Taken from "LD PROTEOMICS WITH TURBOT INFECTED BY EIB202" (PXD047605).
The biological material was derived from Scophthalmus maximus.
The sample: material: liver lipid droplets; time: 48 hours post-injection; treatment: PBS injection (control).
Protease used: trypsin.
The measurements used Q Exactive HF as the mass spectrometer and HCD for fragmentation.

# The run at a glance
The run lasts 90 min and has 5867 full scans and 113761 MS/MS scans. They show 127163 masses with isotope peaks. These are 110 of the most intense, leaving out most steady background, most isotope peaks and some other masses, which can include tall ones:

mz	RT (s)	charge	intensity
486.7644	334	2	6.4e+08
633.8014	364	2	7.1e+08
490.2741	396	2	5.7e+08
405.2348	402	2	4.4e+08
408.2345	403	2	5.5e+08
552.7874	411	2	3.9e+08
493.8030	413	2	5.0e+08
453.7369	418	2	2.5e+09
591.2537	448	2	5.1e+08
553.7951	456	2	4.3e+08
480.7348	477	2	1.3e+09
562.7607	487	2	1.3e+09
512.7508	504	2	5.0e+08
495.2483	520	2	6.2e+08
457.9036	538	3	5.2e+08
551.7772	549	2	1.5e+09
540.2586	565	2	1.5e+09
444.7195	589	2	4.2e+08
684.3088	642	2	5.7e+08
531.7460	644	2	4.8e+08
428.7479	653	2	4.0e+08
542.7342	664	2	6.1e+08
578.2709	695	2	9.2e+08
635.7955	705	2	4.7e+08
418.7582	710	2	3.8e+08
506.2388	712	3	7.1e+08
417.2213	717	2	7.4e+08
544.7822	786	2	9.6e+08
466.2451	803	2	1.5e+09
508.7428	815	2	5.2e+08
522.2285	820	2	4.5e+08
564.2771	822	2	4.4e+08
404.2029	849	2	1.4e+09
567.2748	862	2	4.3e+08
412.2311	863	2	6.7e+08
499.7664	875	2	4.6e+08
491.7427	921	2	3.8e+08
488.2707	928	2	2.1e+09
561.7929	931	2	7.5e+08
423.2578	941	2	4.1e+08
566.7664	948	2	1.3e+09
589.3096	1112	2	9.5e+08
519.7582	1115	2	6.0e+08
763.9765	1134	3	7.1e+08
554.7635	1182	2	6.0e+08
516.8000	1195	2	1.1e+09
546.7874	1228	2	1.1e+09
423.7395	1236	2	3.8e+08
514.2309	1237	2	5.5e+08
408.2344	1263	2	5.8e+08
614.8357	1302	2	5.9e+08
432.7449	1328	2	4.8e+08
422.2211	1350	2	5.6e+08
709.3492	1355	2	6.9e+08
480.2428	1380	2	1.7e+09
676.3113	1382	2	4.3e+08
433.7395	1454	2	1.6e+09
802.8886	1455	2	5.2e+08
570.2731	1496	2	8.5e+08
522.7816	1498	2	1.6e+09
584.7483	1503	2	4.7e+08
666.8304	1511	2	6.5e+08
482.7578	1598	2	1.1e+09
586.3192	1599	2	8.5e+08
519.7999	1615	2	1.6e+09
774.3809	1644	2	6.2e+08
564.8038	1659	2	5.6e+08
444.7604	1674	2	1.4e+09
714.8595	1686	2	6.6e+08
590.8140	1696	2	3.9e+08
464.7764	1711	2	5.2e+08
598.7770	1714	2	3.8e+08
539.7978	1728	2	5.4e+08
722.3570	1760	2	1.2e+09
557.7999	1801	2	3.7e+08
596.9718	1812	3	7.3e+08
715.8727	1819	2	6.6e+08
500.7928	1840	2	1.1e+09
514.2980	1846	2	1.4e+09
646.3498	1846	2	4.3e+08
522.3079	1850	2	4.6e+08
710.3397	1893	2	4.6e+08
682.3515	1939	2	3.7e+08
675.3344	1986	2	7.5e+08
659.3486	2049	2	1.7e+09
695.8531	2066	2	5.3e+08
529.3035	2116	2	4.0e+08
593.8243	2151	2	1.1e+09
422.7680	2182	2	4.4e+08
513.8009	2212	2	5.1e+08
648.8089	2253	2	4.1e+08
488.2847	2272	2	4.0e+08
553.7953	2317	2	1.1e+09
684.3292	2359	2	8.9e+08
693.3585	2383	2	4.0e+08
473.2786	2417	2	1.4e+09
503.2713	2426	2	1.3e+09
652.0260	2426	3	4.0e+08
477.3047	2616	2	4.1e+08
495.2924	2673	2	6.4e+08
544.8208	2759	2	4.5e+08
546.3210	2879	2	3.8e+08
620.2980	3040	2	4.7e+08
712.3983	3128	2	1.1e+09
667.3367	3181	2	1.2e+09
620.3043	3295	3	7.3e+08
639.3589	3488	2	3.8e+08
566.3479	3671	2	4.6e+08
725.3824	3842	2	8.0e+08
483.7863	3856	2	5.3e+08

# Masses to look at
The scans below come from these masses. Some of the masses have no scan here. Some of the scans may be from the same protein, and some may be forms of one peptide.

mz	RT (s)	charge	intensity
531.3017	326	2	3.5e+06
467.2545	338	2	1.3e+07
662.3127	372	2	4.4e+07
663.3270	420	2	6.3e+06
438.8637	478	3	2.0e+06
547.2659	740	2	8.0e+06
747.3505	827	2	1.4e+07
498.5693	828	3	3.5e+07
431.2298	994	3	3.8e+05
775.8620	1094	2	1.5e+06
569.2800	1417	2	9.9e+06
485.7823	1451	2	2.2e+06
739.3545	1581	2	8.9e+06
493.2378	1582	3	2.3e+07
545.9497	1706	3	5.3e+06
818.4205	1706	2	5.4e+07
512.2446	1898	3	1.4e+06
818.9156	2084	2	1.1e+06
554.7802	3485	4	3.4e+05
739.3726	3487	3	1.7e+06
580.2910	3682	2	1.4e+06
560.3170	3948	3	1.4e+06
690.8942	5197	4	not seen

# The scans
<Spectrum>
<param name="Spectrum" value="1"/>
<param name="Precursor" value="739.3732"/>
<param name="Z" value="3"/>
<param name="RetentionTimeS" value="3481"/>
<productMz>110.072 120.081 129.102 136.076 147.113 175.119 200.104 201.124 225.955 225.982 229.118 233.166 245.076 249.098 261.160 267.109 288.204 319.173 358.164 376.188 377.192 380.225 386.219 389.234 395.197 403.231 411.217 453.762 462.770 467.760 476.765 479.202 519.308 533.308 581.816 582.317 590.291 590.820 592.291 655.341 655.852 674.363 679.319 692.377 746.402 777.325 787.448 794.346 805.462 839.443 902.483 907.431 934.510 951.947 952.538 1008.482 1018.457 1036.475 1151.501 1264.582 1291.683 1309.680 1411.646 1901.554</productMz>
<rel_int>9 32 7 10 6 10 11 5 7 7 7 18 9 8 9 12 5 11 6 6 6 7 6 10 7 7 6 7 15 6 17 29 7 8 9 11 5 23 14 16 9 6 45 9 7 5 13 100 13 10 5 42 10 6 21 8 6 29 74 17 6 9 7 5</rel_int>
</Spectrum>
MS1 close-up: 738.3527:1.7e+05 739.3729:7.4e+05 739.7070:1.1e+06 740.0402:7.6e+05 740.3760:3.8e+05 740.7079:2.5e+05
Fragment ions:
m/z 175.119: y1
m/z 319.173: y3
m/z 479.202: y4
m/z 592.291: y5
m/z 679.319: y6
m/z 794.346: y7
m/z 907.431: y8
m/z 1036.475: y9
m/z 1151.501: y10
m/z 1264.582: y11
m/z 1411.646: y12
m/z 267.109: b2
m/z 692.377: b6
m/z 805.462: b7
m/z 403.231: b7(2+)
m/z 952.538: b8
m/z 476.765: b8(2+)
m/z 533.308: b9(2+)
m/z 590.820: b10(2+)
m/z 1309.680: b11
m/z 655.341: b11(2+)
m/z 777.325: y7-NH3
m/z 1018.457: y9-H2O
m/z 249.098: b2-H2O
m/z 377.192: b3-H2O
m/z 674.363: b6-H2O
m/z 787.448: b7-H2O
m/z 934.510: b8-H2O
m/z 467.760: b8-H2O(2+)
m/z 581.816: b10-H2O(2+)
m/z 582.317: b10-NH3(2+)
m/z 1291.683: b11-H2O
m/z 201.124: int. SI
m/z 229.118: int. ID
m/z 233.166: int. IF-CO
m/z 245.076: int. DE
m/z 261.160: int. IF
m/z 358.164: int. IDE
m/z 376.188: int. FID
m/z 110.072: H immonium
m/z 120.081: F immonium
Hits: {"EHKPSIIFIDEIDSLC[Carbamidomethyl]GSR": 0.99}
Protein: vesicle-fusing ATPase (vps4b, A0A8D3BPY4)

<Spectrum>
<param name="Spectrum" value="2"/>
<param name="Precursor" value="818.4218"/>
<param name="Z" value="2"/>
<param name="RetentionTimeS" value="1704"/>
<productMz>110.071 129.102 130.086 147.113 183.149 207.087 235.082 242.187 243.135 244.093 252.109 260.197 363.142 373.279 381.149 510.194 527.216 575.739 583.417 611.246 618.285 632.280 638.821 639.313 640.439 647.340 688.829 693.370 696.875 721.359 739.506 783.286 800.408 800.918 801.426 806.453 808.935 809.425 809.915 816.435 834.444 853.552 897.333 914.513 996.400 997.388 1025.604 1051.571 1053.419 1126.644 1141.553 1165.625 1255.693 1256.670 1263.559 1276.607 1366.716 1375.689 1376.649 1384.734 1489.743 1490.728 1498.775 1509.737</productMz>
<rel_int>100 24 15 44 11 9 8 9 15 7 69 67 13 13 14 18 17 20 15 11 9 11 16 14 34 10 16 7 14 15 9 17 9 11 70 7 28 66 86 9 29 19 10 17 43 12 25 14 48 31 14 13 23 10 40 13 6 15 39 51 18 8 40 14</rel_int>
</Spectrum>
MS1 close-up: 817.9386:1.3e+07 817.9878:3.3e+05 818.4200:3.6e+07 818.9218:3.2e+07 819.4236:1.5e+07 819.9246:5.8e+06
Fragment ions:
m/z 147.113: y1
m/z 260.197: y2
m/z 373.279: y3
m/z 583.417: y5
m/z 640.439: y6
m/z 739.506: y7
m/z 853.552: y8
m/z 1025.604: y10
m/z 1126.644: y11
m/z 1255.693: y12
m/z 1384.734: y13
m/z 1498.775: y14
m/z 252.109: b2
m/z 381.149: b3
m/z 510.194: b4
m/z 611.246: b5
m/z 783.286: b7
m/z 897.333: b8
m/z 996.400: b9
m/z 1053.419: b10
m/z 527.216: b10(2+)
m/z 575.739: b11(2+)
m/z 1263.559: b12
m/z 632.280: b12(2+)
m/z 1376.649: b13
m/z 688.829: b13(2+)
m/z 1489.743: b14
m/z 129.102: y1-H2O
m/z 130.086: y1-NH3
m/z 242.187: y2-H2O
m/z 1366.716: y13-H2O
m/z 235.082: b2-NH3
m/z 363.142: b3-H2O
m/z 809.425: parent-H2O(2+)
m/z 809.915: parent-NH3(2+)
m/z 244.093: int. NE
m/z 110.071: H immonium
Hits: {"HNEETGDNVGPLIIK": 0.99}
Protein: Putative CDGSH iron-sulfur domain-containing protein 1-like (SMAX5B_019144, A0A2U9CA11)
Further peaks fit a co-eluting peptide: ELVQNHLPNC[Carbamidomethyl]AVLK (2+), giving b2 243.135, b6 721.359, y7 801.426, b7 834.444, y8 914.513, y9 1051.571, b11 1276.607

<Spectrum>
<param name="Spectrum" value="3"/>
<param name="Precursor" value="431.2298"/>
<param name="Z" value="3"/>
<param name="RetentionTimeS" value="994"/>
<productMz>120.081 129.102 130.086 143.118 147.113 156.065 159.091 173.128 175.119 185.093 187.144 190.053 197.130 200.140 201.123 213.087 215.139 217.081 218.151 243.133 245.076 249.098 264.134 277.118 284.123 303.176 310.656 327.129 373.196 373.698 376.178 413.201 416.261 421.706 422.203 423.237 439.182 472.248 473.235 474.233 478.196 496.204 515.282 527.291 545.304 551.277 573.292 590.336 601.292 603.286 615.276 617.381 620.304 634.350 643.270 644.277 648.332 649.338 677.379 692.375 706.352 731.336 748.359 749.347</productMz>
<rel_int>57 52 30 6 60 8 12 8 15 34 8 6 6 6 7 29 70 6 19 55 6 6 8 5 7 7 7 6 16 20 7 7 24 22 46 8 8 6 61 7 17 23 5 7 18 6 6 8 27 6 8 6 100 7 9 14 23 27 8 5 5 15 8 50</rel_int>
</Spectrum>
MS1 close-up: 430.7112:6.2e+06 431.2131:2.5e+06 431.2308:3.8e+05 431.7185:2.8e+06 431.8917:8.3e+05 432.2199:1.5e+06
Fragment ions: nothing assigned
Hits: no confident match

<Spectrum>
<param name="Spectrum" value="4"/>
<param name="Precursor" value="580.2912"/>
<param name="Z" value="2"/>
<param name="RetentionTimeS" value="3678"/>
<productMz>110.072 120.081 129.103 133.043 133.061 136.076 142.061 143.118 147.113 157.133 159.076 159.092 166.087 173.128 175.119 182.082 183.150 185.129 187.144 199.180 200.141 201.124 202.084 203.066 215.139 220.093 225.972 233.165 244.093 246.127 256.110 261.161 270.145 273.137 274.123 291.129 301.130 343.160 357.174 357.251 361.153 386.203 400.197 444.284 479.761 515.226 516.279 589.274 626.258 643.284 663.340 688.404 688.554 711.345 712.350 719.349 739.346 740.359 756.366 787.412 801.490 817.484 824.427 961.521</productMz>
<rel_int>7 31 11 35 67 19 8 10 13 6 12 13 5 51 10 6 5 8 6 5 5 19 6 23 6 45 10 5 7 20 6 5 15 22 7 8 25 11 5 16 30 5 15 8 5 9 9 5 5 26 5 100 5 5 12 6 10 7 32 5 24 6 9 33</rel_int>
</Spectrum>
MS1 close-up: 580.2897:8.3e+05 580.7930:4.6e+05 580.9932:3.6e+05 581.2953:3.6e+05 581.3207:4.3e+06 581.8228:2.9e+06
Fragment ions:
m/z 147.113: y1
m/z 301.130: b2
m/z 515.226: b4
m/z 643.284: b6
m/z 756.366: b7
m/z 129.103: y1-H2O
m/z 200.141: y2-H2O
m/z 201.124: y2-NH3
m/z 386.203: y4-H2O
m/z 626.258: b6-NH3
m/z 739.346: b7-NH3
m/z 273.137: a2
m/z 159.092: W immonium
Hits: {"WNDVAGLEGAK": 0.45, "anything else": 0.55}
Protein: vesicle-fusing ATPase (vps4b, A0A8D3BPY4), if the peptide is right

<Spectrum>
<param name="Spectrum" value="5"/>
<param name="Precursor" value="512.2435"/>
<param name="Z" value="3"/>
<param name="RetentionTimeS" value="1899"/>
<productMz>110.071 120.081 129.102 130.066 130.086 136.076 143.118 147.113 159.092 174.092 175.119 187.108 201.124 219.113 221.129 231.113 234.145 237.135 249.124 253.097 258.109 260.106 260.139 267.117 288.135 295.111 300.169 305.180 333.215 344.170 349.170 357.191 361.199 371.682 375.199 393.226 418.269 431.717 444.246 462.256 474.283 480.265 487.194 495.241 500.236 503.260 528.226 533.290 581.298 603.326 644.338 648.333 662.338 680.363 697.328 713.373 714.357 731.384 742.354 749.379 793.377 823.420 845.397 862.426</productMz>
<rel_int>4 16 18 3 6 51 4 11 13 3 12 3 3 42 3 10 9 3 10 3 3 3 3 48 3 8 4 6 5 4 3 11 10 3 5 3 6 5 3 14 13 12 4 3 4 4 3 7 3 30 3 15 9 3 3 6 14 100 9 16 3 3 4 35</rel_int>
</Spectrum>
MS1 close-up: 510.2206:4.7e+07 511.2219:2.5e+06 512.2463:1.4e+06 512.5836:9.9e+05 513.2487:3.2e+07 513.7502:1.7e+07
Fragment ions:
m/z 147.113: y1
m/z 305.180: y3
m/z 418.269: y4
m/z 533.290: y5
m/z 662.338: y6
m/z 793.377: y7
m/z 393.226: b3
m/z 480.265: b4
m/z 742.354: b6
m/z 371.682: b6(2+)
m/z 130.086: y1-NH3
m/z 201.124: y4-NH3(2+)
m/z 129.102: a1
m/z 714.357: a6
m/z 110.071: H immonium
m/z 120.081: F immonium
Hits: {"[Carbamidomethyl]-VVHSFDMEDIGTK": 0.55, "VVH[Carbamidomethyl]SFDMEDIGTK": 0.15, "anything else": 0.30}
Protein: Putative CDGSH iron-sulfur domain-containing protein 1-like (SMAX5B_019144, A0A2U9CA11), if the peptide is right

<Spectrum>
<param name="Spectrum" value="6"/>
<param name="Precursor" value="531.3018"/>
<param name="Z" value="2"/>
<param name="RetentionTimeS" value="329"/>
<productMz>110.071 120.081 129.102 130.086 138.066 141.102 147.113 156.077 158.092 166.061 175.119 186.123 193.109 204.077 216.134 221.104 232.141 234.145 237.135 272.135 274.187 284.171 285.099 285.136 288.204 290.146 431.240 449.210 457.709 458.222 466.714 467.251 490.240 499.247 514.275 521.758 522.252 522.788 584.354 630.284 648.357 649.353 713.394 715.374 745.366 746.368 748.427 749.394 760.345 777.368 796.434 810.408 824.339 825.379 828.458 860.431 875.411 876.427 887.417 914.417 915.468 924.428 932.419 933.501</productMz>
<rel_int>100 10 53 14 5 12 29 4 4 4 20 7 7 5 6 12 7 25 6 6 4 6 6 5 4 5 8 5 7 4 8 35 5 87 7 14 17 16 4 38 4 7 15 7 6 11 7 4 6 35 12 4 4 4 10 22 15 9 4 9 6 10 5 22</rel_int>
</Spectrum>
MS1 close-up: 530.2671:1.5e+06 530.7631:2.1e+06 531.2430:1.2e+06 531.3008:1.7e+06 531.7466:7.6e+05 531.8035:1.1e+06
Fragment ions:
m/z 147.113: y1
m/z 234.145: y2
m/z 649.353: y6
m/z 748.427: y7
m/z 933.501: y9
m/z 467.251: y9(2+)
m/z 186.123: b2
m/z 715.374: b7
m/z 828.458: b8
m/z 129.102: y1-H2O
m/z 130.086: y1-NH3
m/z 216.134: y2-H2O
m/z 522.788: parent-NH3(2+)
Hits: {"KGQVNTSISK": 0.99}
Protein: Putative CDGSH iron-sulfur domain-containing protein 1-like (SMAX5B_019144, A0A2U9CA11)

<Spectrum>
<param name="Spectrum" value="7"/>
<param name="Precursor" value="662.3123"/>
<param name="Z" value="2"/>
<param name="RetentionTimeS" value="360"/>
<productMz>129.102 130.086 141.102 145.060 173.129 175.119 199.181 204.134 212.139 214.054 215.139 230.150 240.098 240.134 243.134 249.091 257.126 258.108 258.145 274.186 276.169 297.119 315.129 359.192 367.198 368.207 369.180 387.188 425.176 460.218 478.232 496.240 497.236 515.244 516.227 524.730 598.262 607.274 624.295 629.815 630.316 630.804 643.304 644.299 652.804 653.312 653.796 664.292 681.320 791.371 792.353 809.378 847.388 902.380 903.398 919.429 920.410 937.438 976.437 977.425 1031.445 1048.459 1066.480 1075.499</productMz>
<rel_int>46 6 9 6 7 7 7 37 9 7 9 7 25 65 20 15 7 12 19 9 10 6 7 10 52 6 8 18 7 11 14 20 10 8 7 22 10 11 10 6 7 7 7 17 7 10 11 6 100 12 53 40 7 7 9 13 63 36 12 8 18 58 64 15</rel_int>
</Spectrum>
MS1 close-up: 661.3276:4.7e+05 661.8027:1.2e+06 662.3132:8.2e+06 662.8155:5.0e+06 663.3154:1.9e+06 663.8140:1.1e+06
Fragment ions:
m/z 1048.459: y9
m/z 524.730: y9(2+)
m/z 598.262: y10(2+)
m/z 276.169: b2
m/z 129.102: y1-H2O
m/z 130.086: y1-NH3
m/z 230.150: y2-H2O
m/z 1031.445: y9-NH3
m/z 653.312: parent-H2O(2+)
m/z 653.796: parent-NH3(2+)
Hits: {"KFPYC[Carbamidomethyl]DGAHTK": 0.60, "EKEETEQKM[Oxidation]R": 0.10, "anything else": 0.30}
Protein: Putative CDGSH iron-sulfur domain-containing protein 1-like (SMAX5B_019144, A0A2U9CA11), if the peptide is right

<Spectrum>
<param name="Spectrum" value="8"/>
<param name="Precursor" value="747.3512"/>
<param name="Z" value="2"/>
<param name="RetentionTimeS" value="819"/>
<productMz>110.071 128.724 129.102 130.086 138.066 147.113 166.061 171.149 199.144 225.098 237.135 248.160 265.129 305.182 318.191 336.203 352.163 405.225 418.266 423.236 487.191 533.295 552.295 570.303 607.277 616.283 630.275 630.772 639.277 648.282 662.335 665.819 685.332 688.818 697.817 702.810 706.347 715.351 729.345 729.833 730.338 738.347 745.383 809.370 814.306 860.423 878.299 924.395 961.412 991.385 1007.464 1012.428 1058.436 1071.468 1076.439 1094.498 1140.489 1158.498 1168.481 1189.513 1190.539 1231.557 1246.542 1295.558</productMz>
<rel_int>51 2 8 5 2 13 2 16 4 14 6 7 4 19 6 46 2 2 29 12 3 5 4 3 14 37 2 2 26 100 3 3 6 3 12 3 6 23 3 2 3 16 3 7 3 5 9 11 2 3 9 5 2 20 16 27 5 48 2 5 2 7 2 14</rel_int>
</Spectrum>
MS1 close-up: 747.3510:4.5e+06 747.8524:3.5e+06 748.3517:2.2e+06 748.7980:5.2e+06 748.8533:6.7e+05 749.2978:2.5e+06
Fragment ions:
m/z 147.113: y1
m/z 248.160: y2
m/z 305.182: y3
m/z 418.266: y4
m/z 533.295: y5
m/z 662.335: y6
m/z 809.370: y7
m/z 924.395: y8
m/z 1071.468: y9
m/z 1158.498: y10
m/z 1295.558: y11
m/z 648.282: y11(2+)
m/z 697.817: y12(2+)
m/z 199.144: b2
m/z 336.203: b3
m/z 423.236: b4
m/z 570.303: b5
m/z 685.332: b6
m/z 961.412: b8
m/z 1076.439: b9
m/z 1189.513: b10
m/z 1246.542: b11
m/z 129.102: y1-H2O
m/z 130.086: y1-NH3
m/z 1007.464: y9-CH4SO
m/z 1094.498: y10-CH4SO
m/z 1140.489: y10-H2O
m/z 1231.557: y11-CH4SO
m/z 616.283: y11-CH4SO(2+)
m/z 639.277: y11-H2O(2+)
m/z 665.819: y12-CH4SO(2+)
m/z 318.191: b3-H2O
m/z 405.225: b4-H2O
m/z 552.295: b5-H2O
m/z 171.149: a2
m/z 715.351: parent-CH4SO(2+)
m/z 738.347: parent-H2O(2+)
m/z 225.098: int. HS
m/z 237.135: int. VH
m/z 487.191: int. HSFD
m/z 110.071: H immonium
Hits: {"VVHSFDM[Oxidation]EDIGTK": 0.99}
Protein: Putative CDGSH iron-sulfur domain-containing protein 1-like (SMAX5B_019144, A0A2U9CA11)

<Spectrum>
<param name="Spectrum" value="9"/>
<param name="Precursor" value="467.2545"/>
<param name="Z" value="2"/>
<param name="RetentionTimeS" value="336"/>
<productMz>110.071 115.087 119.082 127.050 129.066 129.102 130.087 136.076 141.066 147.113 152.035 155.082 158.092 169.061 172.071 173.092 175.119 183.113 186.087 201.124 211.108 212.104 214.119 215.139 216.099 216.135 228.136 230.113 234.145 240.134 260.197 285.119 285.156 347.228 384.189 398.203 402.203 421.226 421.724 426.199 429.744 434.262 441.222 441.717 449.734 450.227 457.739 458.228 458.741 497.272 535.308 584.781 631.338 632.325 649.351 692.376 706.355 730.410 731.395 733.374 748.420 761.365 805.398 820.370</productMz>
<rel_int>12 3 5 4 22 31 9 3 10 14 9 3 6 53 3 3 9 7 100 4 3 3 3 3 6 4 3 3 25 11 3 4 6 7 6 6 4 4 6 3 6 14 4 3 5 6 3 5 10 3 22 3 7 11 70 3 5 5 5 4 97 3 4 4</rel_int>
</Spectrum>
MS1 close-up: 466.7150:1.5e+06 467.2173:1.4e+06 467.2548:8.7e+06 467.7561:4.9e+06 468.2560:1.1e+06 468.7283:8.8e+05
Relative to scan 6, the neutral mass is about 128.09 Da lighter. Shared peaks include scan 6's y1, y2, y6 and y7.
Fragment ions:
m/z 147.113: y1
m/z 234.145: y2
m/z 347.228: y3
m/z 434.262: y4
m/z 535.308: y5
m/z 649.351: y6
m/z 748.420: y7
m/z 186.087: b2
m/z 285.156: b3
m/z 129.102: y1-H2O
m/z 130.087: y1-NH3
m/z 216.135: y2-H2O
m/z 631.338: y6-H2O
m/z 632.325: y6-NH3
m/z 730.410: y7-H2O
m/z 731.395: y7-NH3
m/z 169.061: b2-NH3
m/z 158.092: a2
m/z 458.741: parent-NH3(2+)
m/z 183.113: int. SI-H2O
m/z 201.124: int. SI
m/z 214.119: int. VN
m/z 216.099: int. NT
m/z 228.136: int. QV
Hits: {"GQVNTSISK": 0.99}
Protein: Putative CDGSH iron-sulfur domain-containing protein 1-like (SMAX5B_019144, A0A2U9CA11)

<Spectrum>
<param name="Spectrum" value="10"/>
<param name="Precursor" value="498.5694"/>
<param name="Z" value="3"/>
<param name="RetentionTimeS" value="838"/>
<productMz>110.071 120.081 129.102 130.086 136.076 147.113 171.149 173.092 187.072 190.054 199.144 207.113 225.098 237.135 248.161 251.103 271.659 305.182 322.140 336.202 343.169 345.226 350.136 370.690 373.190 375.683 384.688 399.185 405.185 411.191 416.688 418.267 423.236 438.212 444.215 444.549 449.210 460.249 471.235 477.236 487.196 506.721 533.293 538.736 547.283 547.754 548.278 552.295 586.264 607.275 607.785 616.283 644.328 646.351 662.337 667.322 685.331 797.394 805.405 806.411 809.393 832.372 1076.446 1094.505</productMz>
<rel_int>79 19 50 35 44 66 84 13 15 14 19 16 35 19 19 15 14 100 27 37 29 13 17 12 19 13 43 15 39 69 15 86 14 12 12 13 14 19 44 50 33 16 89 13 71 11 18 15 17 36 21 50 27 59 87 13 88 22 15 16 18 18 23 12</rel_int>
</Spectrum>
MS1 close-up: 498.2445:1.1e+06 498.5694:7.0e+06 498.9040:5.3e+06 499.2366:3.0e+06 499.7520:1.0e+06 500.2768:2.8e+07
Same neutral mass as scan 8, at another charge and at about the same time. The peaks in common include scan 8's b6, b9, y1, y2, y3, y4, y5 and y6.
Fragment ions:
m/z 147.113: y1
m/z 248.161: y2
m/z 305.182: y3
m/z 418.267: y4
m/z 533.293: y5
m/z 662.337: y6
m/z 405.185: y7(2+)
m/z 199.144: b2
m/z 336.202: b3
m/z 423.236: b4
m/z 685.331: b6
m/z 343.169: b6(2+)
m/z 832.372: b7
m/z 416.688: b7(2+)
m/z 1076.446: b9
m/z 129.102: y1-H2O
m/z 130.086: y1-NH3
m/z 644.328: y6-H2O
m/z 373.190: y7-CH4SO(2+)
m/z 1094.505: y10-CH4SO
m/z 552.295: b5-H2O
m/z 667.322: b6-H2O
m/z 586.264: b10-H2O(2+)
m/z 171.149: a2
m/z 477.236: parent-CH4SO(3+)
m/z 225.098: int. HS
m/z 237.135: int. VH
m/z 350.136: int. SFD
m/z 471.235: int. VHSF
m/z 487.196: int. HSFD
m/z 110.071: H immonium
m/z 120.081: F immonium
Hits: {"VVHSFDM[Oxidation]EDIGTK": 0.99}
Protein: Putative CDGSH iron-sulfur domain-containing protein 1-like (SMAX5B_019144, A0A2U9CA11)

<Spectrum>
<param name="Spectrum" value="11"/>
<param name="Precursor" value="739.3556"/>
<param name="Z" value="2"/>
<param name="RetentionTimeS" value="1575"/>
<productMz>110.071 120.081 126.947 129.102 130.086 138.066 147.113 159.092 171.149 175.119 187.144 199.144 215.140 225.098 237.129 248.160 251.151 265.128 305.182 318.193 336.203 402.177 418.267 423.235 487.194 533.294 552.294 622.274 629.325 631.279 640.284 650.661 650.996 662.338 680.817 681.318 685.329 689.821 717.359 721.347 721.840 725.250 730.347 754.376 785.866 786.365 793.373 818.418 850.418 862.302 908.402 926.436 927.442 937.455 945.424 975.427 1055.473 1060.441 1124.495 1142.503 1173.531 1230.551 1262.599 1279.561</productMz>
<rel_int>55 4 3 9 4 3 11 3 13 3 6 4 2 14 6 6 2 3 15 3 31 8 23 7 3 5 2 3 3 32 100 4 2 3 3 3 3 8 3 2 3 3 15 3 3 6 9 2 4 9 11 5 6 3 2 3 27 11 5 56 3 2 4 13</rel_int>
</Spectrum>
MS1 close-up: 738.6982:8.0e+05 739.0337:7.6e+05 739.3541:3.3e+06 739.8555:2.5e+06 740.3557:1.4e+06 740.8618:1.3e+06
Compared with scan 10, the neutral mass is about 15.99 Da lighter. Shared peaks include scan 10's b4, b6, y1, y2, y3, y4, y5 and y6. Moved by the same mass: scan 10's b9 to 1060.441.
Fragment ions:
m/z 147.113: y1
m/z 248.160: y2
m/z 305.182: y3
m/z 418.267: y4
m/z 533.294: y5
m/z 662.338: y6
m/z 793.373: y7
m/z 908.402: y8
m/z 1055.473: y9
m/z 1142.503: y10
m/z 1279.561: y11
m/z 640.284: y11(2+)
m/z 689.821: y12(2+)
m/z 199.144: b2
m/z 336.203: b3
m/z 423.235: b4
m/z 685.329: b6
m/z 1060.441: b9
m/z 1173.531: b10
m/z 1230.551: b11
m/z 129.102: y1-H2O
m/z 130.086: y1-NH3
m/z 1124.495: y10-H2O
m/z 631.279: y11-H2O(2+)
m/z 680.817: y12-H2O(2+)
m/z 318.193: b3-H2O
m/z 552.294: b5-H2O
m/z 171.149: a2
m/z 730.347: parent-H2O(2+)
m/z 225.098: int. HS
m/z 487.194: int. HSFD
m/z 110.071: H immonium
m/z 120.081: F immonium
m/z 681.318: y12-H2O(2+)+i
Hits: {"VVHSFDMEDIGTK": 0.99}
Protein: Putative CDGSH iron-sulfur domain-containing protein 1-like (SMAX5B_019144, A0A2U9CA11)

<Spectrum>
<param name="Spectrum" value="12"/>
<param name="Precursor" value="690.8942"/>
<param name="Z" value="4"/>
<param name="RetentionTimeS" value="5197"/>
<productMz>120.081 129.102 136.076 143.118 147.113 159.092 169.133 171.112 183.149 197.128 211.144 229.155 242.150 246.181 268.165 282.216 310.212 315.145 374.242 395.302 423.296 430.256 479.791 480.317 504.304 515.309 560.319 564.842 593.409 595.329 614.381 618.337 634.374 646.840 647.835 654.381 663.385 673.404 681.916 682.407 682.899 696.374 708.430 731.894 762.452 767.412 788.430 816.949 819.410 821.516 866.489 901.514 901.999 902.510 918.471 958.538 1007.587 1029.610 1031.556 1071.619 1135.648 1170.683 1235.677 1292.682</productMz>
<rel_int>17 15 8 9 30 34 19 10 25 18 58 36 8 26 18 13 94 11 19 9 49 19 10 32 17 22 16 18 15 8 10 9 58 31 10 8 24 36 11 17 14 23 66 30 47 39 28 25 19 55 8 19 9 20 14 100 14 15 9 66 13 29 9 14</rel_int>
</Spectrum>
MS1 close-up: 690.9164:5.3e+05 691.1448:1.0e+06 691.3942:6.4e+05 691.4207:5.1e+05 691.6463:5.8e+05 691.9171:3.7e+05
Fragment ions:
m/z 595.329: y5
m/z 819.410: y7
m/z 918.471: y8
m/z 1031.556: y9
m/z 618.337: y11(2+)
m/z 1292.682: y12
m/z 646.840: y12(2+)
m/z 696.374: y13(2+)
m/z 731.894: y14(2+)
m/z 767.412: y15(2+)
m/z 816.949: y16(2+)
m/z 866.489: y17(2+)
m/z 901.999: y18(2+)
m/z 663.385: b6
m/z 762.452: b7
m/z 430.256: b8(2+)
m/z 479.791: b9(2+)
m/z 1029.610: b10
m/z 515.309: b10(2+)
m/z 564.842: b11(2+)
m/z 614.381: b12(2+)
m/z 242.150: int. VAA
m/z 268.165: int. AVP
m/z 120.081: F immonium
m/z 136.076: Y immonium
Hits: {"EHLLVAVPVAVVAAVGGFLVSHYLSGR": 0.98}
Protein: Putative CDGSH iron-sulfur domain-containing protein 1-like (SMAX5B_019144, A0A2U9CA11)

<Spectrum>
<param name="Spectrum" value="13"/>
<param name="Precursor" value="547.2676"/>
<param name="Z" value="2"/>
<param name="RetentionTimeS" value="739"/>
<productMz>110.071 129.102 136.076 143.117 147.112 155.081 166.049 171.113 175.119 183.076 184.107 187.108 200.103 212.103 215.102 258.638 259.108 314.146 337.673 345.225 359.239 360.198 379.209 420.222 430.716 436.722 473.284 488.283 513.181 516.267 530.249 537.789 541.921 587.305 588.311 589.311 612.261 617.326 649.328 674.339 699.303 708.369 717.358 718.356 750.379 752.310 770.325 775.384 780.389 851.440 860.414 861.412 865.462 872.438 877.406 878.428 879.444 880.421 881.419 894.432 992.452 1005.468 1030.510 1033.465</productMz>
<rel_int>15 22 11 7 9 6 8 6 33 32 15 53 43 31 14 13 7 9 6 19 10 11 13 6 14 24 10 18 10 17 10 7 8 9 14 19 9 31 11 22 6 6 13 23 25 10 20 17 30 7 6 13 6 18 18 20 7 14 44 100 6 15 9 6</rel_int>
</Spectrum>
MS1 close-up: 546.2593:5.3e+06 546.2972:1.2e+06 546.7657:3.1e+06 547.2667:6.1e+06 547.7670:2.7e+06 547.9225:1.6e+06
Fragment ions:
m/z 175.119: y1
m/z 359.239: y3
m/z 488.283: y4
m/z 617.326: y5
m/z 780.389: y6
m/z 894.432: y7
m/z 200.103: b2
m/z 314.146: b3
m/z 877.406: y7-NH3
m/z 1005.468: y8-NH3
m/z 183.076: b2-NH3
m/z 136.076: Y immonium
Hits: {"AQNYEEALR": 0.99}
Protein: vesicle-fusing ATPase (vps4b, A0A8D3BPY4)

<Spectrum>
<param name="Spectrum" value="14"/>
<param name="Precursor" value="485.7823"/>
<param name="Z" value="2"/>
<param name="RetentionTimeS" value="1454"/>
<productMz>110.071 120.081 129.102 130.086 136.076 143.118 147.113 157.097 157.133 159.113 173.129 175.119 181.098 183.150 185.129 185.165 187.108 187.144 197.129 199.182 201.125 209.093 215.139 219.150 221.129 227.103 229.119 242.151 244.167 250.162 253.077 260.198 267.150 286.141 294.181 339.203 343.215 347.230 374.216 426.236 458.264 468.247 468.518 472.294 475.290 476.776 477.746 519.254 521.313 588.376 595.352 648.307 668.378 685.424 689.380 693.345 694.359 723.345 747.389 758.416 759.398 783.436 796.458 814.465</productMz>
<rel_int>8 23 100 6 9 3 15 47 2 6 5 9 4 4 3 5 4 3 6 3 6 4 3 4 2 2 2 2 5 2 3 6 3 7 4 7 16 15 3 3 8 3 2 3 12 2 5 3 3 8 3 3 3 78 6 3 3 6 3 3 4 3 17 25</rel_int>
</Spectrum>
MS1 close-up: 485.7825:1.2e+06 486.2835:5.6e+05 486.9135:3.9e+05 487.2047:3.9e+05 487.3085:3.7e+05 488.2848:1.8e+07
Fragment ions:
m/z 147.113: y1
m/z 260.198: y2
m/z 347.230: y3
m/z 475.290: y4
m/z 588.376: y5
m/z 685.424: y6
m/z 343.215: y6(2+)
m/z 814.465: y7
m/z 157.097: b2
m/z 286.141: b3
m/z 130.086: y1-NH3
m/z 458.264: y4-NH3
m/z 796.458: y7-H2O
m/z 693.345: b7-H2O
m/z 129.102: a2
m/z 476.776: parent-H2O(2+)
m/z 173.129: int. SL-CO
m/z 201.125: int. SL
m/z 209.093: int. EP-H2O
m/z 227.103: int. EP
m/z 229.119: int. VE
m/z 242.151: int. LQ
m/z 339.203: int. PLQ
m/z 426.236: int. PLQS
m/z 468.247: int. EPLQ
Hits: {"GVEPLQSLK": 0.99}
Protein: Acidic leucine-rich nuclear phosphoprotein 32 family member (F2P81_025362, A0A6A4RQC8)

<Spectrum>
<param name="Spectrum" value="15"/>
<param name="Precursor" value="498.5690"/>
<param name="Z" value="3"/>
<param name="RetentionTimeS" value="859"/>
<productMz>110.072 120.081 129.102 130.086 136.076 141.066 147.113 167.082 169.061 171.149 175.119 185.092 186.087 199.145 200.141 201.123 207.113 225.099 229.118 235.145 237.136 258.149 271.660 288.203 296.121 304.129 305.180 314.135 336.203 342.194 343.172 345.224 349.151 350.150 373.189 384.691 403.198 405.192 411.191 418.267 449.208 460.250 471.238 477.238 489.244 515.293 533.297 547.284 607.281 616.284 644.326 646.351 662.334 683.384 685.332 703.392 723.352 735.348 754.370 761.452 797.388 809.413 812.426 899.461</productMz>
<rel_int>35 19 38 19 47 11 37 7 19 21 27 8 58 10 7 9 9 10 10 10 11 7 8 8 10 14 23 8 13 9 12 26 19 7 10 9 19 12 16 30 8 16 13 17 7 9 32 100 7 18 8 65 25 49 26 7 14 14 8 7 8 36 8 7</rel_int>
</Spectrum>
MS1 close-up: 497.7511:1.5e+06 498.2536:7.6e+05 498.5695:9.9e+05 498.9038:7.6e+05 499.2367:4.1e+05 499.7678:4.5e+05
Same precursor as scan 10 and at about the same time. Shared peaks include scan 10's b6, b6(2+), y1, y3, y4, y5, y6 and y7(2+).
Fragment ions:
m/z 147.113: y1
m/z 305.180: y3
m/z 418.267: y4
m/z 533.297: y5
m/z 662.334: y6
m/z 405.192: y7(2+)
m/z 199.145: b2
m/z 336.203: b3
m/z 685.332: b6
m/z 343.172: b6(2+)
m/z 129.102: y1-H2O
m/z 130.086: y1-NH3
m/z 201.123: y4-NH3(2+)
m/z 515.293: y5-H2O
m/z 258.149: y5-H2O(2+)
m/z 644.326: y6-H2O
m/z 373.189: y7-CH4SO(2+)
m/z 171.149: a2
m/z 477.238: parent-CH4SO(3+)
m/z 471.238: int. VHSF
m/z 110.072: H immonium
m/z 120.081: F immonium
Hits: {"VVHSFDM[Oxidation]EDIGTK": 0.99}
Protein: Putative CDGSH iron-sulfur domain-containing protein 1-like (SMAX5B_019144, A0A2U9CA11)

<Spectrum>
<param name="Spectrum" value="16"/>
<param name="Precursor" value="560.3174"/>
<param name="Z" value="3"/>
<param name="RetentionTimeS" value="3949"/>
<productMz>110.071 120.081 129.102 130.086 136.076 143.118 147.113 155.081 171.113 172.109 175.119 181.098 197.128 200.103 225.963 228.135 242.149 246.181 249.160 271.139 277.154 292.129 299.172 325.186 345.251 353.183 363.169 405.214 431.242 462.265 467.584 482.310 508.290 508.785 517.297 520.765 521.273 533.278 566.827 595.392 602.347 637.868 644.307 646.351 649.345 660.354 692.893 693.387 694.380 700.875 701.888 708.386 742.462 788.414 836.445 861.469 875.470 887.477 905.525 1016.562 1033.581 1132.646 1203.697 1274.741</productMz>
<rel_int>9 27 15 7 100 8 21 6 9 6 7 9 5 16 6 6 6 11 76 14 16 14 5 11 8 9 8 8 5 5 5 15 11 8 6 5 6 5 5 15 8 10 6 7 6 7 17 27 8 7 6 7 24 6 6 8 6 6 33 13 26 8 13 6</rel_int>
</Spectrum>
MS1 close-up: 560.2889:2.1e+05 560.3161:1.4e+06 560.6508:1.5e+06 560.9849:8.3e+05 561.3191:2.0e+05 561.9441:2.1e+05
Fragment ions:
m/z 147.113: y1
m/z 246.181: y2
m/z 345.251: y3
m/z 482.310: y4
m/z 595.392: y5
m/z 742.462: y6
m/z 905.525: y7
m/z 1033.581: y8
m/z 517.297: y8(2+)
m/z 1132.646: y9
m/z 566.827: y9(2+)
m/z 1203.697: y10
m/z 602.347: y10(2+)
m/z 1274.741: y11
m/z 637.868: y11(2+)
m/z 701.888: y12(2+)
m/z 277.154: b2
m/z 405.214: b3
m/z 646.351: b6
m/z 129.102: y1-H2O
m/z 130.086: y1-NH3
m/z 1016.562: y8-NH3
m/z 508.785: y8-NH3(2+)
m/z 693.387: y12-NH3(2+)
m/z 708.386: b12-H2O(2+)
m/z 249.160: a2
m/z 143.118: int. AV-CO
m/z 171.113: int. AV
m/z 172.109: int. QA-CO
m/z 200.103: int. QA
m/z 228.135: int. VQ
m/z 242.149: int. AAV
m/z 271.139: int. QAA
m/z 292.129: int. YQ
m/z 299.172: int. AVQ
m/z 363.169: int. YQA
m/z 110.071: H immonium
m/z 120.081: F immonium
m/z 136.076: Y immonium
Hits: {"LYQAAVQYFLHVVK": 0.99}
Protein: vesicle-fusing ATPase (vps4b, A0A8D3BPY4)

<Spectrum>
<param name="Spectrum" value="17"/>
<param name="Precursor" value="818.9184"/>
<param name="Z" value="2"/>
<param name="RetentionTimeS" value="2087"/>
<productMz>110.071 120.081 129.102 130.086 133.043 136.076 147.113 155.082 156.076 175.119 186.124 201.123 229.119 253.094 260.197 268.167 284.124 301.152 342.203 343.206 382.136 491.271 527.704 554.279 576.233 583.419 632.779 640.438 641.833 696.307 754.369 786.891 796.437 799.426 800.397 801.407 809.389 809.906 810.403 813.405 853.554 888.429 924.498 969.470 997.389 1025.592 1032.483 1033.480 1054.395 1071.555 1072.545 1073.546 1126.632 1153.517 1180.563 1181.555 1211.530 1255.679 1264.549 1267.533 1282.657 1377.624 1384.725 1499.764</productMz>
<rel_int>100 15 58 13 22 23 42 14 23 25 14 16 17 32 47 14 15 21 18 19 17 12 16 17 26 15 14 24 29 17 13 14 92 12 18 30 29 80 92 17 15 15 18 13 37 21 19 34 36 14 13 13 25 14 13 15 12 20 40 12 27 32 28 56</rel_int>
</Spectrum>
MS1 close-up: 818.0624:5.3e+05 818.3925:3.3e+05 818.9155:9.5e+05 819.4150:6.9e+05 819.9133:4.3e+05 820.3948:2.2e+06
Compared with scan 2, this peptide measures about 0.99 Da heavier. Recurring here: that scan's y2, y5, y6, y8, y10, y11, y12 and y13. Moved by the same mass, divided by the ion's charge: that scan's b2 to 253.094, b3 to 382.136, b9 to 997.389, b10 to 1054.395, b10(2+) to 527.704.
Fragment ions:
m/z 147.113: y1
m/z 260.197: y2
m/z 583.419: y5
m/z 640.438: y6
m/z 853.554: y8
m/z 1025.592: y10
m/z 1126.632: y11
m/z 1255.679: y12
m/z 1384.725: y13
m/z 1499.764: y14
m/z 253.094: b2
m/z 382.136: b3
m/z 997.389: b9
m/z 1054.395: b10
m/z 527.704: b10(2+)
m/z 576.233: b11(2+)
m/z 1264.549: b12
m/z 632.779: b12(2+)
m/z 1377.624: b13
m/z 129.102: y1-H2O
m/z 130.086: y1-NH3
m/z 809.906: parent-H2O(2+)
m/z 810.403: parent-NH3(2+)
m/z 155.082: int. GP
m/z 268.167: int. GPL
m/z 110.071: H immonium
Hits: {"HN[Deamidated]EETGDNVGPLIIK": 0.90}
Protein: Putative CDGSH iron-sulfur domain-containing protein 1-like (SMAX5B_019144, A0A2U9CA11)

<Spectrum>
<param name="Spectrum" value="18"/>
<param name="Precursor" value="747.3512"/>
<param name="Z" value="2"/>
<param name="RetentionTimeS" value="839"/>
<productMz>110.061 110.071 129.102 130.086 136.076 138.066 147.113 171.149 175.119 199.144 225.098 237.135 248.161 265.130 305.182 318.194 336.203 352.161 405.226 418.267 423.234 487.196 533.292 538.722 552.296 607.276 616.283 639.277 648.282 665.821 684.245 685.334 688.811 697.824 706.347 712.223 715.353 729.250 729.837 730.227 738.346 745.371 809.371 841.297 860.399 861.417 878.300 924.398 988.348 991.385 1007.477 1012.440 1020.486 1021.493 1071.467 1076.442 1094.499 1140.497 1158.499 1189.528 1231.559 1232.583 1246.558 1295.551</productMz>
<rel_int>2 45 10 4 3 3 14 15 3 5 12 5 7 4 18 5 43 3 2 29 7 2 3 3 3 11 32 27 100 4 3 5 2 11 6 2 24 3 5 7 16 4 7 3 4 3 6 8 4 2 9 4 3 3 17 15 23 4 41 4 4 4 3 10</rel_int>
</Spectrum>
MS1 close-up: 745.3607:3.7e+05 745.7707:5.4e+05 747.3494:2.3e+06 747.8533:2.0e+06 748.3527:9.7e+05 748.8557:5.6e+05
The same precursor as scan 8 and at about the same time. Shared peaks include that scan's y5, y7, y8, y9, y10, y11, y11(2+) and y12(2+).
Fragment ions:
m/z 147.113: y1
m/z 248.161: y2
m/z 305.182: y3
m/z 418.267: y4
m/z 533.292: y5
m/z 809.371: y7
m/z 924.398: y8
m/z 1071.467: y9
m/z 1158.499: y10
m/z 1295.551: y11
m/z 648.282: y11(2+)
m/z 697.824: y12(2+)
m/z 199.144: b2
m/z 336.203: b3
m/z 423.234: b4
m/z 685.334: b6
m/z 1076.442: b9
m/z 538.722: b9(2+)
m/z 1189.528: b10
m/z 129.102: y1-H2O
m/z 130.086: y1-NH3
m/z 745.371: y7-CH4SO
m/z 860.399: y8-CH4SO
m/z 1094.499: y10-CH4SO
m/z 1140.497: y10-H2O
m/z 1231.559: y11-CH4SO
m/z 616.283: y11-CH4SO(2+)
m/z 639.277: y11-H2O(2+)
m/z 665.821: y12-CH4SO(2+)
m/z 688.811: y12-H2O(2+)
m/z 318.194: b3-H2O
m/z 405.226: b4-H2O
m/z 552.296: b5-H2O
m/z 1012.440: b9-CH4SO
m/z 171.149: a2
m/z 715.353: parent-CH4SO(2+)
m/z 738.346: parent-H2O(2+)
m/z 225.098: int. HS
m/z 237.135: int. VH
m/z 487.196: int. HSFD
m/z 110.071: H immonium
Hits: {"VVHSFDM[Oxidation]EDIGTK": 0.99}
Protein: Putative CDGSH iron-sulfur domain-containing protein 1-like (SMAX5B_019144, A0A2U9CA11)

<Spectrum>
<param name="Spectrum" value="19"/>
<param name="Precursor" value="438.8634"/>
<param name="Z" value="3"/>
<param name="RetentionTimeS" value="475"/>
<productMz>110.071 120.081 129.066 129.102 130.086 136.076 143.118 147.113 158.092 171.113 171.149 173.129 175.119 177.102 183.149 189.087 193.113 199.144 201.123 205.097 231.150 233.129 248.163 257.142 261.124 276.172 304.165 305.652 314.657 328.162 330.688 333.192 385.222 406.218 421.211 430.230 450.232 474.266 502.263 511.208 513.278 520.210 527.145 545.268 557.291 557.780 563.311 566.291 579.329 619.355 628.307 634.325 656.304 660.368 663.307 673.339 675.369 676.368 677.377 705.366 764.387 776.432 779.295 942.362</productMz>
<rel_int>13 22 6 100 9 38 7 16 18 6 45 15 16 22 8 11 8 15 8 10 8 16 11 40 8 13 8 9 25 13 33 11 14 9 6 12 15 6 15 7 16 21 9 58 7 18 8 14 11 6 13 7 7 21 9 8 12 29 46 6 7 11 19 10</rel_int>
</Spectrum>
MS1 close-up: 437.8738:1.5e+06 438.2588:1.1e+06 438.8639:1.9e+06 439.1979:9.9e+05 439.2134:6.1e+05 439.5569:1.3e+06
Fragment ions:
m/z 147.113: y1
m/z 248.163: y2
m/z 385.222: y3
m/z 193.113: y3(2+)
m/z 513.278: y5
m/z 257.142: y5(2+)
m/z 628.307: y6
m/z 314.657: y6(2+)
m/z 779.295: y7
m/z 942.362: y8
m/z 520.210: y9(2+)
m/z 276.172: b2
m/z 129.102: y1-H2O
m/z 130.086: y1-NH3
m/z 305.652: y6-H2O(2+)
m/z 511.208: y9-H2O(2+)
m/z 527.145: int. PYC[Trioxidation]D
m/z 110.071: H immonium
m/z 120.081: F immonium
m/z 136.076: Y immonium
Hits: {"KFPYC[Trioxidation]DGAHTK": 0.90}
Protein: Putative CDGSH iron-sulfur domain-containing protein 1-like (SMAX5B_019144, A0A2U9CA11)

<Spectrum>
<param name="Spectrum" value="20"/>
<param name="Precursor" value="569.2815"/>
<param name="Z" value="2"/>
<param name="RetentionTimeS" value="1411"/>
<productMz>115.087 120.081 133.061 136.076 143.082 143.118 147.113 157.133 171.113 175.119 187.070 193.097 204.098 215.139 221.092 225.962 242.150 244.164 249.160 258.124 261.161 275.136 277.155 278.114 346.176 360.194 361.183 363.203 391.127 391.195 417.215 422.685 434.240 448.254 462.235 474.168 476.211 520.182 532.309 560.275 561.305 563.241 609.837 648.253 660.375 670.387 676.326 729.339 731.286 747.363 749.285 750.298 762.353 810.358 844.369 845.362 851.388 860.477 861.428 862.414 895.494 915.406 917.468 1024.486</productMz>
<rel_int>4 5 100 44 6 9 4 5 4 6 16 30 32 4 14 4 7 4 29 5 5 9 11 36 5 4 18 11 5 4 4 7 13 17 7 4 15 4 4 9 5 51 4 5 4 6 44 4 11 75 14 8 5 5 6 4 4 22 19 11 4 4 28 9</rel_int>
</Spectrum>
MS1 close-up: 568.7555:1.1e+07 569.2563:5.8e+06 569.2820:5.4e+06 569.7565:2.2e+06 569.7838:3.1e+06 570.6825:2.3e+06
Fragment ions: nothing assigned
Hits: no peptide assigned

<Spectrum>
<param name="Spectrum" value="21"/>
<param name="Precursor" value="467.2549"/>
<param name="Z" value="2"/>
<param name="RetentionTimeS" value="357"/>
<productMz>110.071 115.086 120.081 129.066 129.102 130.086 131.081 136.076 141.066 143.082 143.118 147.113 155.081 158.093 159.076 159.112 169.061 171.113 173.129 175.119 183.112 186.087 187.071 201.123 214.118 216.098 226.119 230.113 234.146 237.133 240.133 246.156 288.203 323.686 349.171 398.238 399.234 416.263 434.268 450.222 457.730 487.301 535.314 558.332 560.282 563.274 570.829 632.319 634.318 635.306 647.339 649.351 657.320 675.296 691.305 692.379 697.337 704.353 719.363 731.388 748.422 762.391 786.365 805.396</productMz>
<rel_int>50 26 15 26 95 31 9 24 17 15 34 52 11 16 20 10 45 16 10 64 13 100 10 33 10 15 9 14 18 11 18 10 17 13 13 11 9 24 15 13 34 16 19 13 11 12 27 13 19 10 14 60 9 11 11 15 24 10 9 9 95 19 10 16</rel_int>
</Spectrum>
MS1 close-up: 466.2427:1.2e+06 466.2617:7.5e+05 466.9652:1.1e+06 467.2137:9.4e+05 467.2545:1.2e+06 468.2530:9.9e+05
Same precursor as scan 9 and at about the same time. Recurring here: that scan's b2, y1, y2, y4, y5, y6 and y7.
Fragment ions:
m/z 147.113: y1
m/z 234.146: y2
m/z 434.268: y4
m/z 535.314: y5
m/z 649.351: y6
m/z 748.422: y7
m/z 186.087: b2
m/z 129.102: y1-H2O
m/z 130.086: y1-NH3
m/z 632.319: y6-NH3
m/z 731.388: y7-NH3
m/z 169.061: b2-NH3
m/z 158.093: a2
Hits: {"GQVNTSISK": 0.99}
Protein: Putative CDGSH iron-sulfur domain-containing protein 1-like (SMAX5B_019144, A0A2U9CA11)

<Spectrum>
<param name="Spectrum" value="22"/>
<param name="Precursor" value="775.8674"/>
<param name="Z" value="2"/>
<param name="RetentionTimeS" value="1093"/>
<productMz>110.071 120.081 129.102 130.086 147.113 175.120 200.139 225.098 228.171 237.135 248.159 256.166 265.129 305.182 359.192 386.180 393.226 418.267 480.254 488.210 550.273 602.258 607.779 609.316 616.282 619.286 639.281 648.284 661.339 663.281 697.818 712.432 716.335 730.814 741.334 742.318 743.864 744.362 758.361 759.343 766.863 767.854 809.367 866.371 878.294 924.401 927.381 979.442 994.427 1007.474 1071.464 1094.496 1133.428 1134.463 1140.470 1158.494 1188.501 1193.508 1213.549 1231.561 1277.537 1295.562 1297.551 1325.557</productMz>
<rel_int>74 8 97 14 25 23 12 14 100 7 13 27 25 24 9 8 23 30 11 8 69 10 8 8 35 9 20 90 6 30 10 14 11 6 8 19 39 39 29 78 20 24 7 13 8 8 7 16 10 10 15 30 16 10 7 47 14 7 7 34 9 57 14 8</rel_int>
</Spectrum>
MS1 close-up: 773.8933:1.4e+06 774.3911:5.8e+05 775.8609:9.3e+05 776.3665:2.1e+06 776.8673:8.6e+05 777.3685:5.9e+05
Against scan 8, the neutral mass is about 57.03 Da heavier. Shared peaks include that scan's y4, y7, y8, y9, y10, y11, y11(2+) and y12(2+). Moved by the same mass: scan 8's b3 to 393.226.
Fragment ions:
m/z 147.113: y1
m/z 248.159: y2
m/z 305.182: y3
m/z 418.267: y4
m/z 809.367: y7
m/z 924.401: y8
m/z 1071.464: y9
m/z 1158.494: y10
m/z 1295.562: y11
m/z 648.284: y11(2+)
m/z 697.818: y12(2+)
m/z 256.166: b2
m/z 393.226: b3
m/z 480.254: b4
m/z 130.086: y1-NH3
m/z 1007.474: y9-CH4SO
m/z 1094.496: y10-CH4SO
m/z 1140.470: y10-H2O
m/z 1231.561: y11-CH4SO
m/z 1277.537: y11-H2O
m/z 616.282: y11-CH4SO(2+)
m/z 639.281: y11-H2O(2+)
m/z 609.316: b5-H2O
m/z 129.102: a1
m/z 228.171: a2
m/z 743.864: parent-CH4SO(2+)
m/z 766.863: parent-H2O(2+)
m/z 225.098: int. HS
m/z 237.135: int. VH
m/z 110.071: H immonium
m/z 120.081: F immonium
m/z 744.362: parent-CH4SO(2+)+i
Hits: {"[Carbamidomethyl]-VVHSFDM[Oxidation]EDIGTK": 0.90}
Protein: Putative CDGSH iron-sulfur domain-containing protein 1-like (SMAX5B_019144, A0A2U9CA11)

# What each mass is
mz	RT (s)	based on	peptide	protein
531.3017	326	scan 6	KGQVNTSISK	Putative CDGSH iron-sulfur domain-containing protein 1-like (A0A2U9CA11)
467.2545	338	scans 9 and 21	GQVNTSISK	Putative CDGSH iron-sulfur domain-containing protein 1-like (A0A2U9CA11)
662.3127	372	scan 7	KFPYC[Carbamidomethyl]DGAHTK (uncertain)	Putative CDGSH iron-sulfur domain-containing protein 1-like (A0A2U9CA11), if the peptide is right
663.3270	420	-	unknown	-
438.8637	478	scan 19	KFPYC[Trioxidation]DGAHTK	Putative CDGSH iron-sulfur domain-containing protein 1-like (A0A2U9CA11)
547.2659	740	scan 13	AQNYEEALR	vps4b
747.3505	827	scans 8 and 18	VVHSFDM[Oxidation]EDIGTK	Putative CDGSH iron-sulfur domain-containing protein 1-like (A0A2U9CA11)
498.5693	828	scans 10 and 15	VVHSFDM[Oxidation]EDIGTK	Putative CDGSH iron-sulfur domain-containing protein 1-like (A0A2U9CA11)
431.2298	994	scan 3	unknown	-
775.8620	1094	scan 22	[Carbamidomethyl]-VVHSFDM[Oxidation]EDIGTK	Putative CDGSH iron-sulfur domain-containing protein 1-like (A0A2U9CA11)
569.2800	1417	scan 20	unknown	-
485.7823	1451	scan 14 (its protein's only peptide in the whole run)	GVEPLQSLK	Acidic leucine-rich nuclear phosphoprotein 32 family member (A0A6A4RQC8) (rests on one peptide)
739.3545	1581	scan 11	VVHSFDMEDIGTK	Putative CDGSH iron-sulfur domain-containing protein 1-like (A0A2U9CA11)
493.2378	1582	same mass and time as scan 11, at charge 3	VVHSFDMEDIGTK	Putative CDGSH iron-sulfur domain-containing protein 1-like (A0A2U9CA11)
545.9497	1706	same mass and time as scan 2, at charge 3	HNEETGDNVGPLIIK	Putative CDGSH iron-sulfur domain-containing protein 1-like (A0A2U9CA11)
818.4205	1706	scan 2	HNEETGDNVGPLIIK	Putative CDGSH iron-sulfur domain-containing protein 1-like (A0A2U9CA11)
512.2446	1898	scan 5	[Carbamidomethyl]-VVHSFDMEDIGTK (uncertain)	Putative CDGSH iron-sulfur domain-containing protein 1-like (A0A2U9CA11), if the peptide is right
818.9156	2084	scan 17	HN[Deamidated]EETGDNVGPLIIK	Putative CDGSH iron-sulfur domain-containing protein 1-like (A0A2U9CA11)
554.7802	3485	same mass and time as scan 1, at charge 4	EHKPSIIFIDEIDSLC[Carbamidomethyl]GSR	vps4b
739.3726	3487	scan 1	EHKPSIIFIDEIDSLC[Carbamidomethyl]GSR	vps4b
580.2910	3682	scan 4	WNDVAGLEGAK (only a guess)	vps4b, if the peptide is right
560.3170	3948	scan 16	LYQAAVQYFLHVVK	vps4b
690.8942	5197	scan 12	EHLLVAVPVAVVAAVGGFLVSHYLSGR	Putative CDGSH iron-sulfur domain-containing protein 1-like (A0A2U9CA11)

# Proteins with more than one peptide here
- Scans 1, 13 and 16: 3 peptides of vesicle-fusing ATPase (vps4b, A0A8D3BPY4). These scans cover residues 97-119 and 293-311 of its 512 residues. Scan 4 may belong here too.
- Scans 2, 6, 8, 9, 10, 11, 12, 15, 17, 18, 19, 21 and 22: 6 peptides of Putative CDGSH iron-sulfur domain-containing protein 1-like (SMAX5B_019144, A0A2U9CA11). These scans cover residues 31-57, 61-70, 75-87 and 98-123 of its 127 residues. Scans 5 and 7 may belong here too.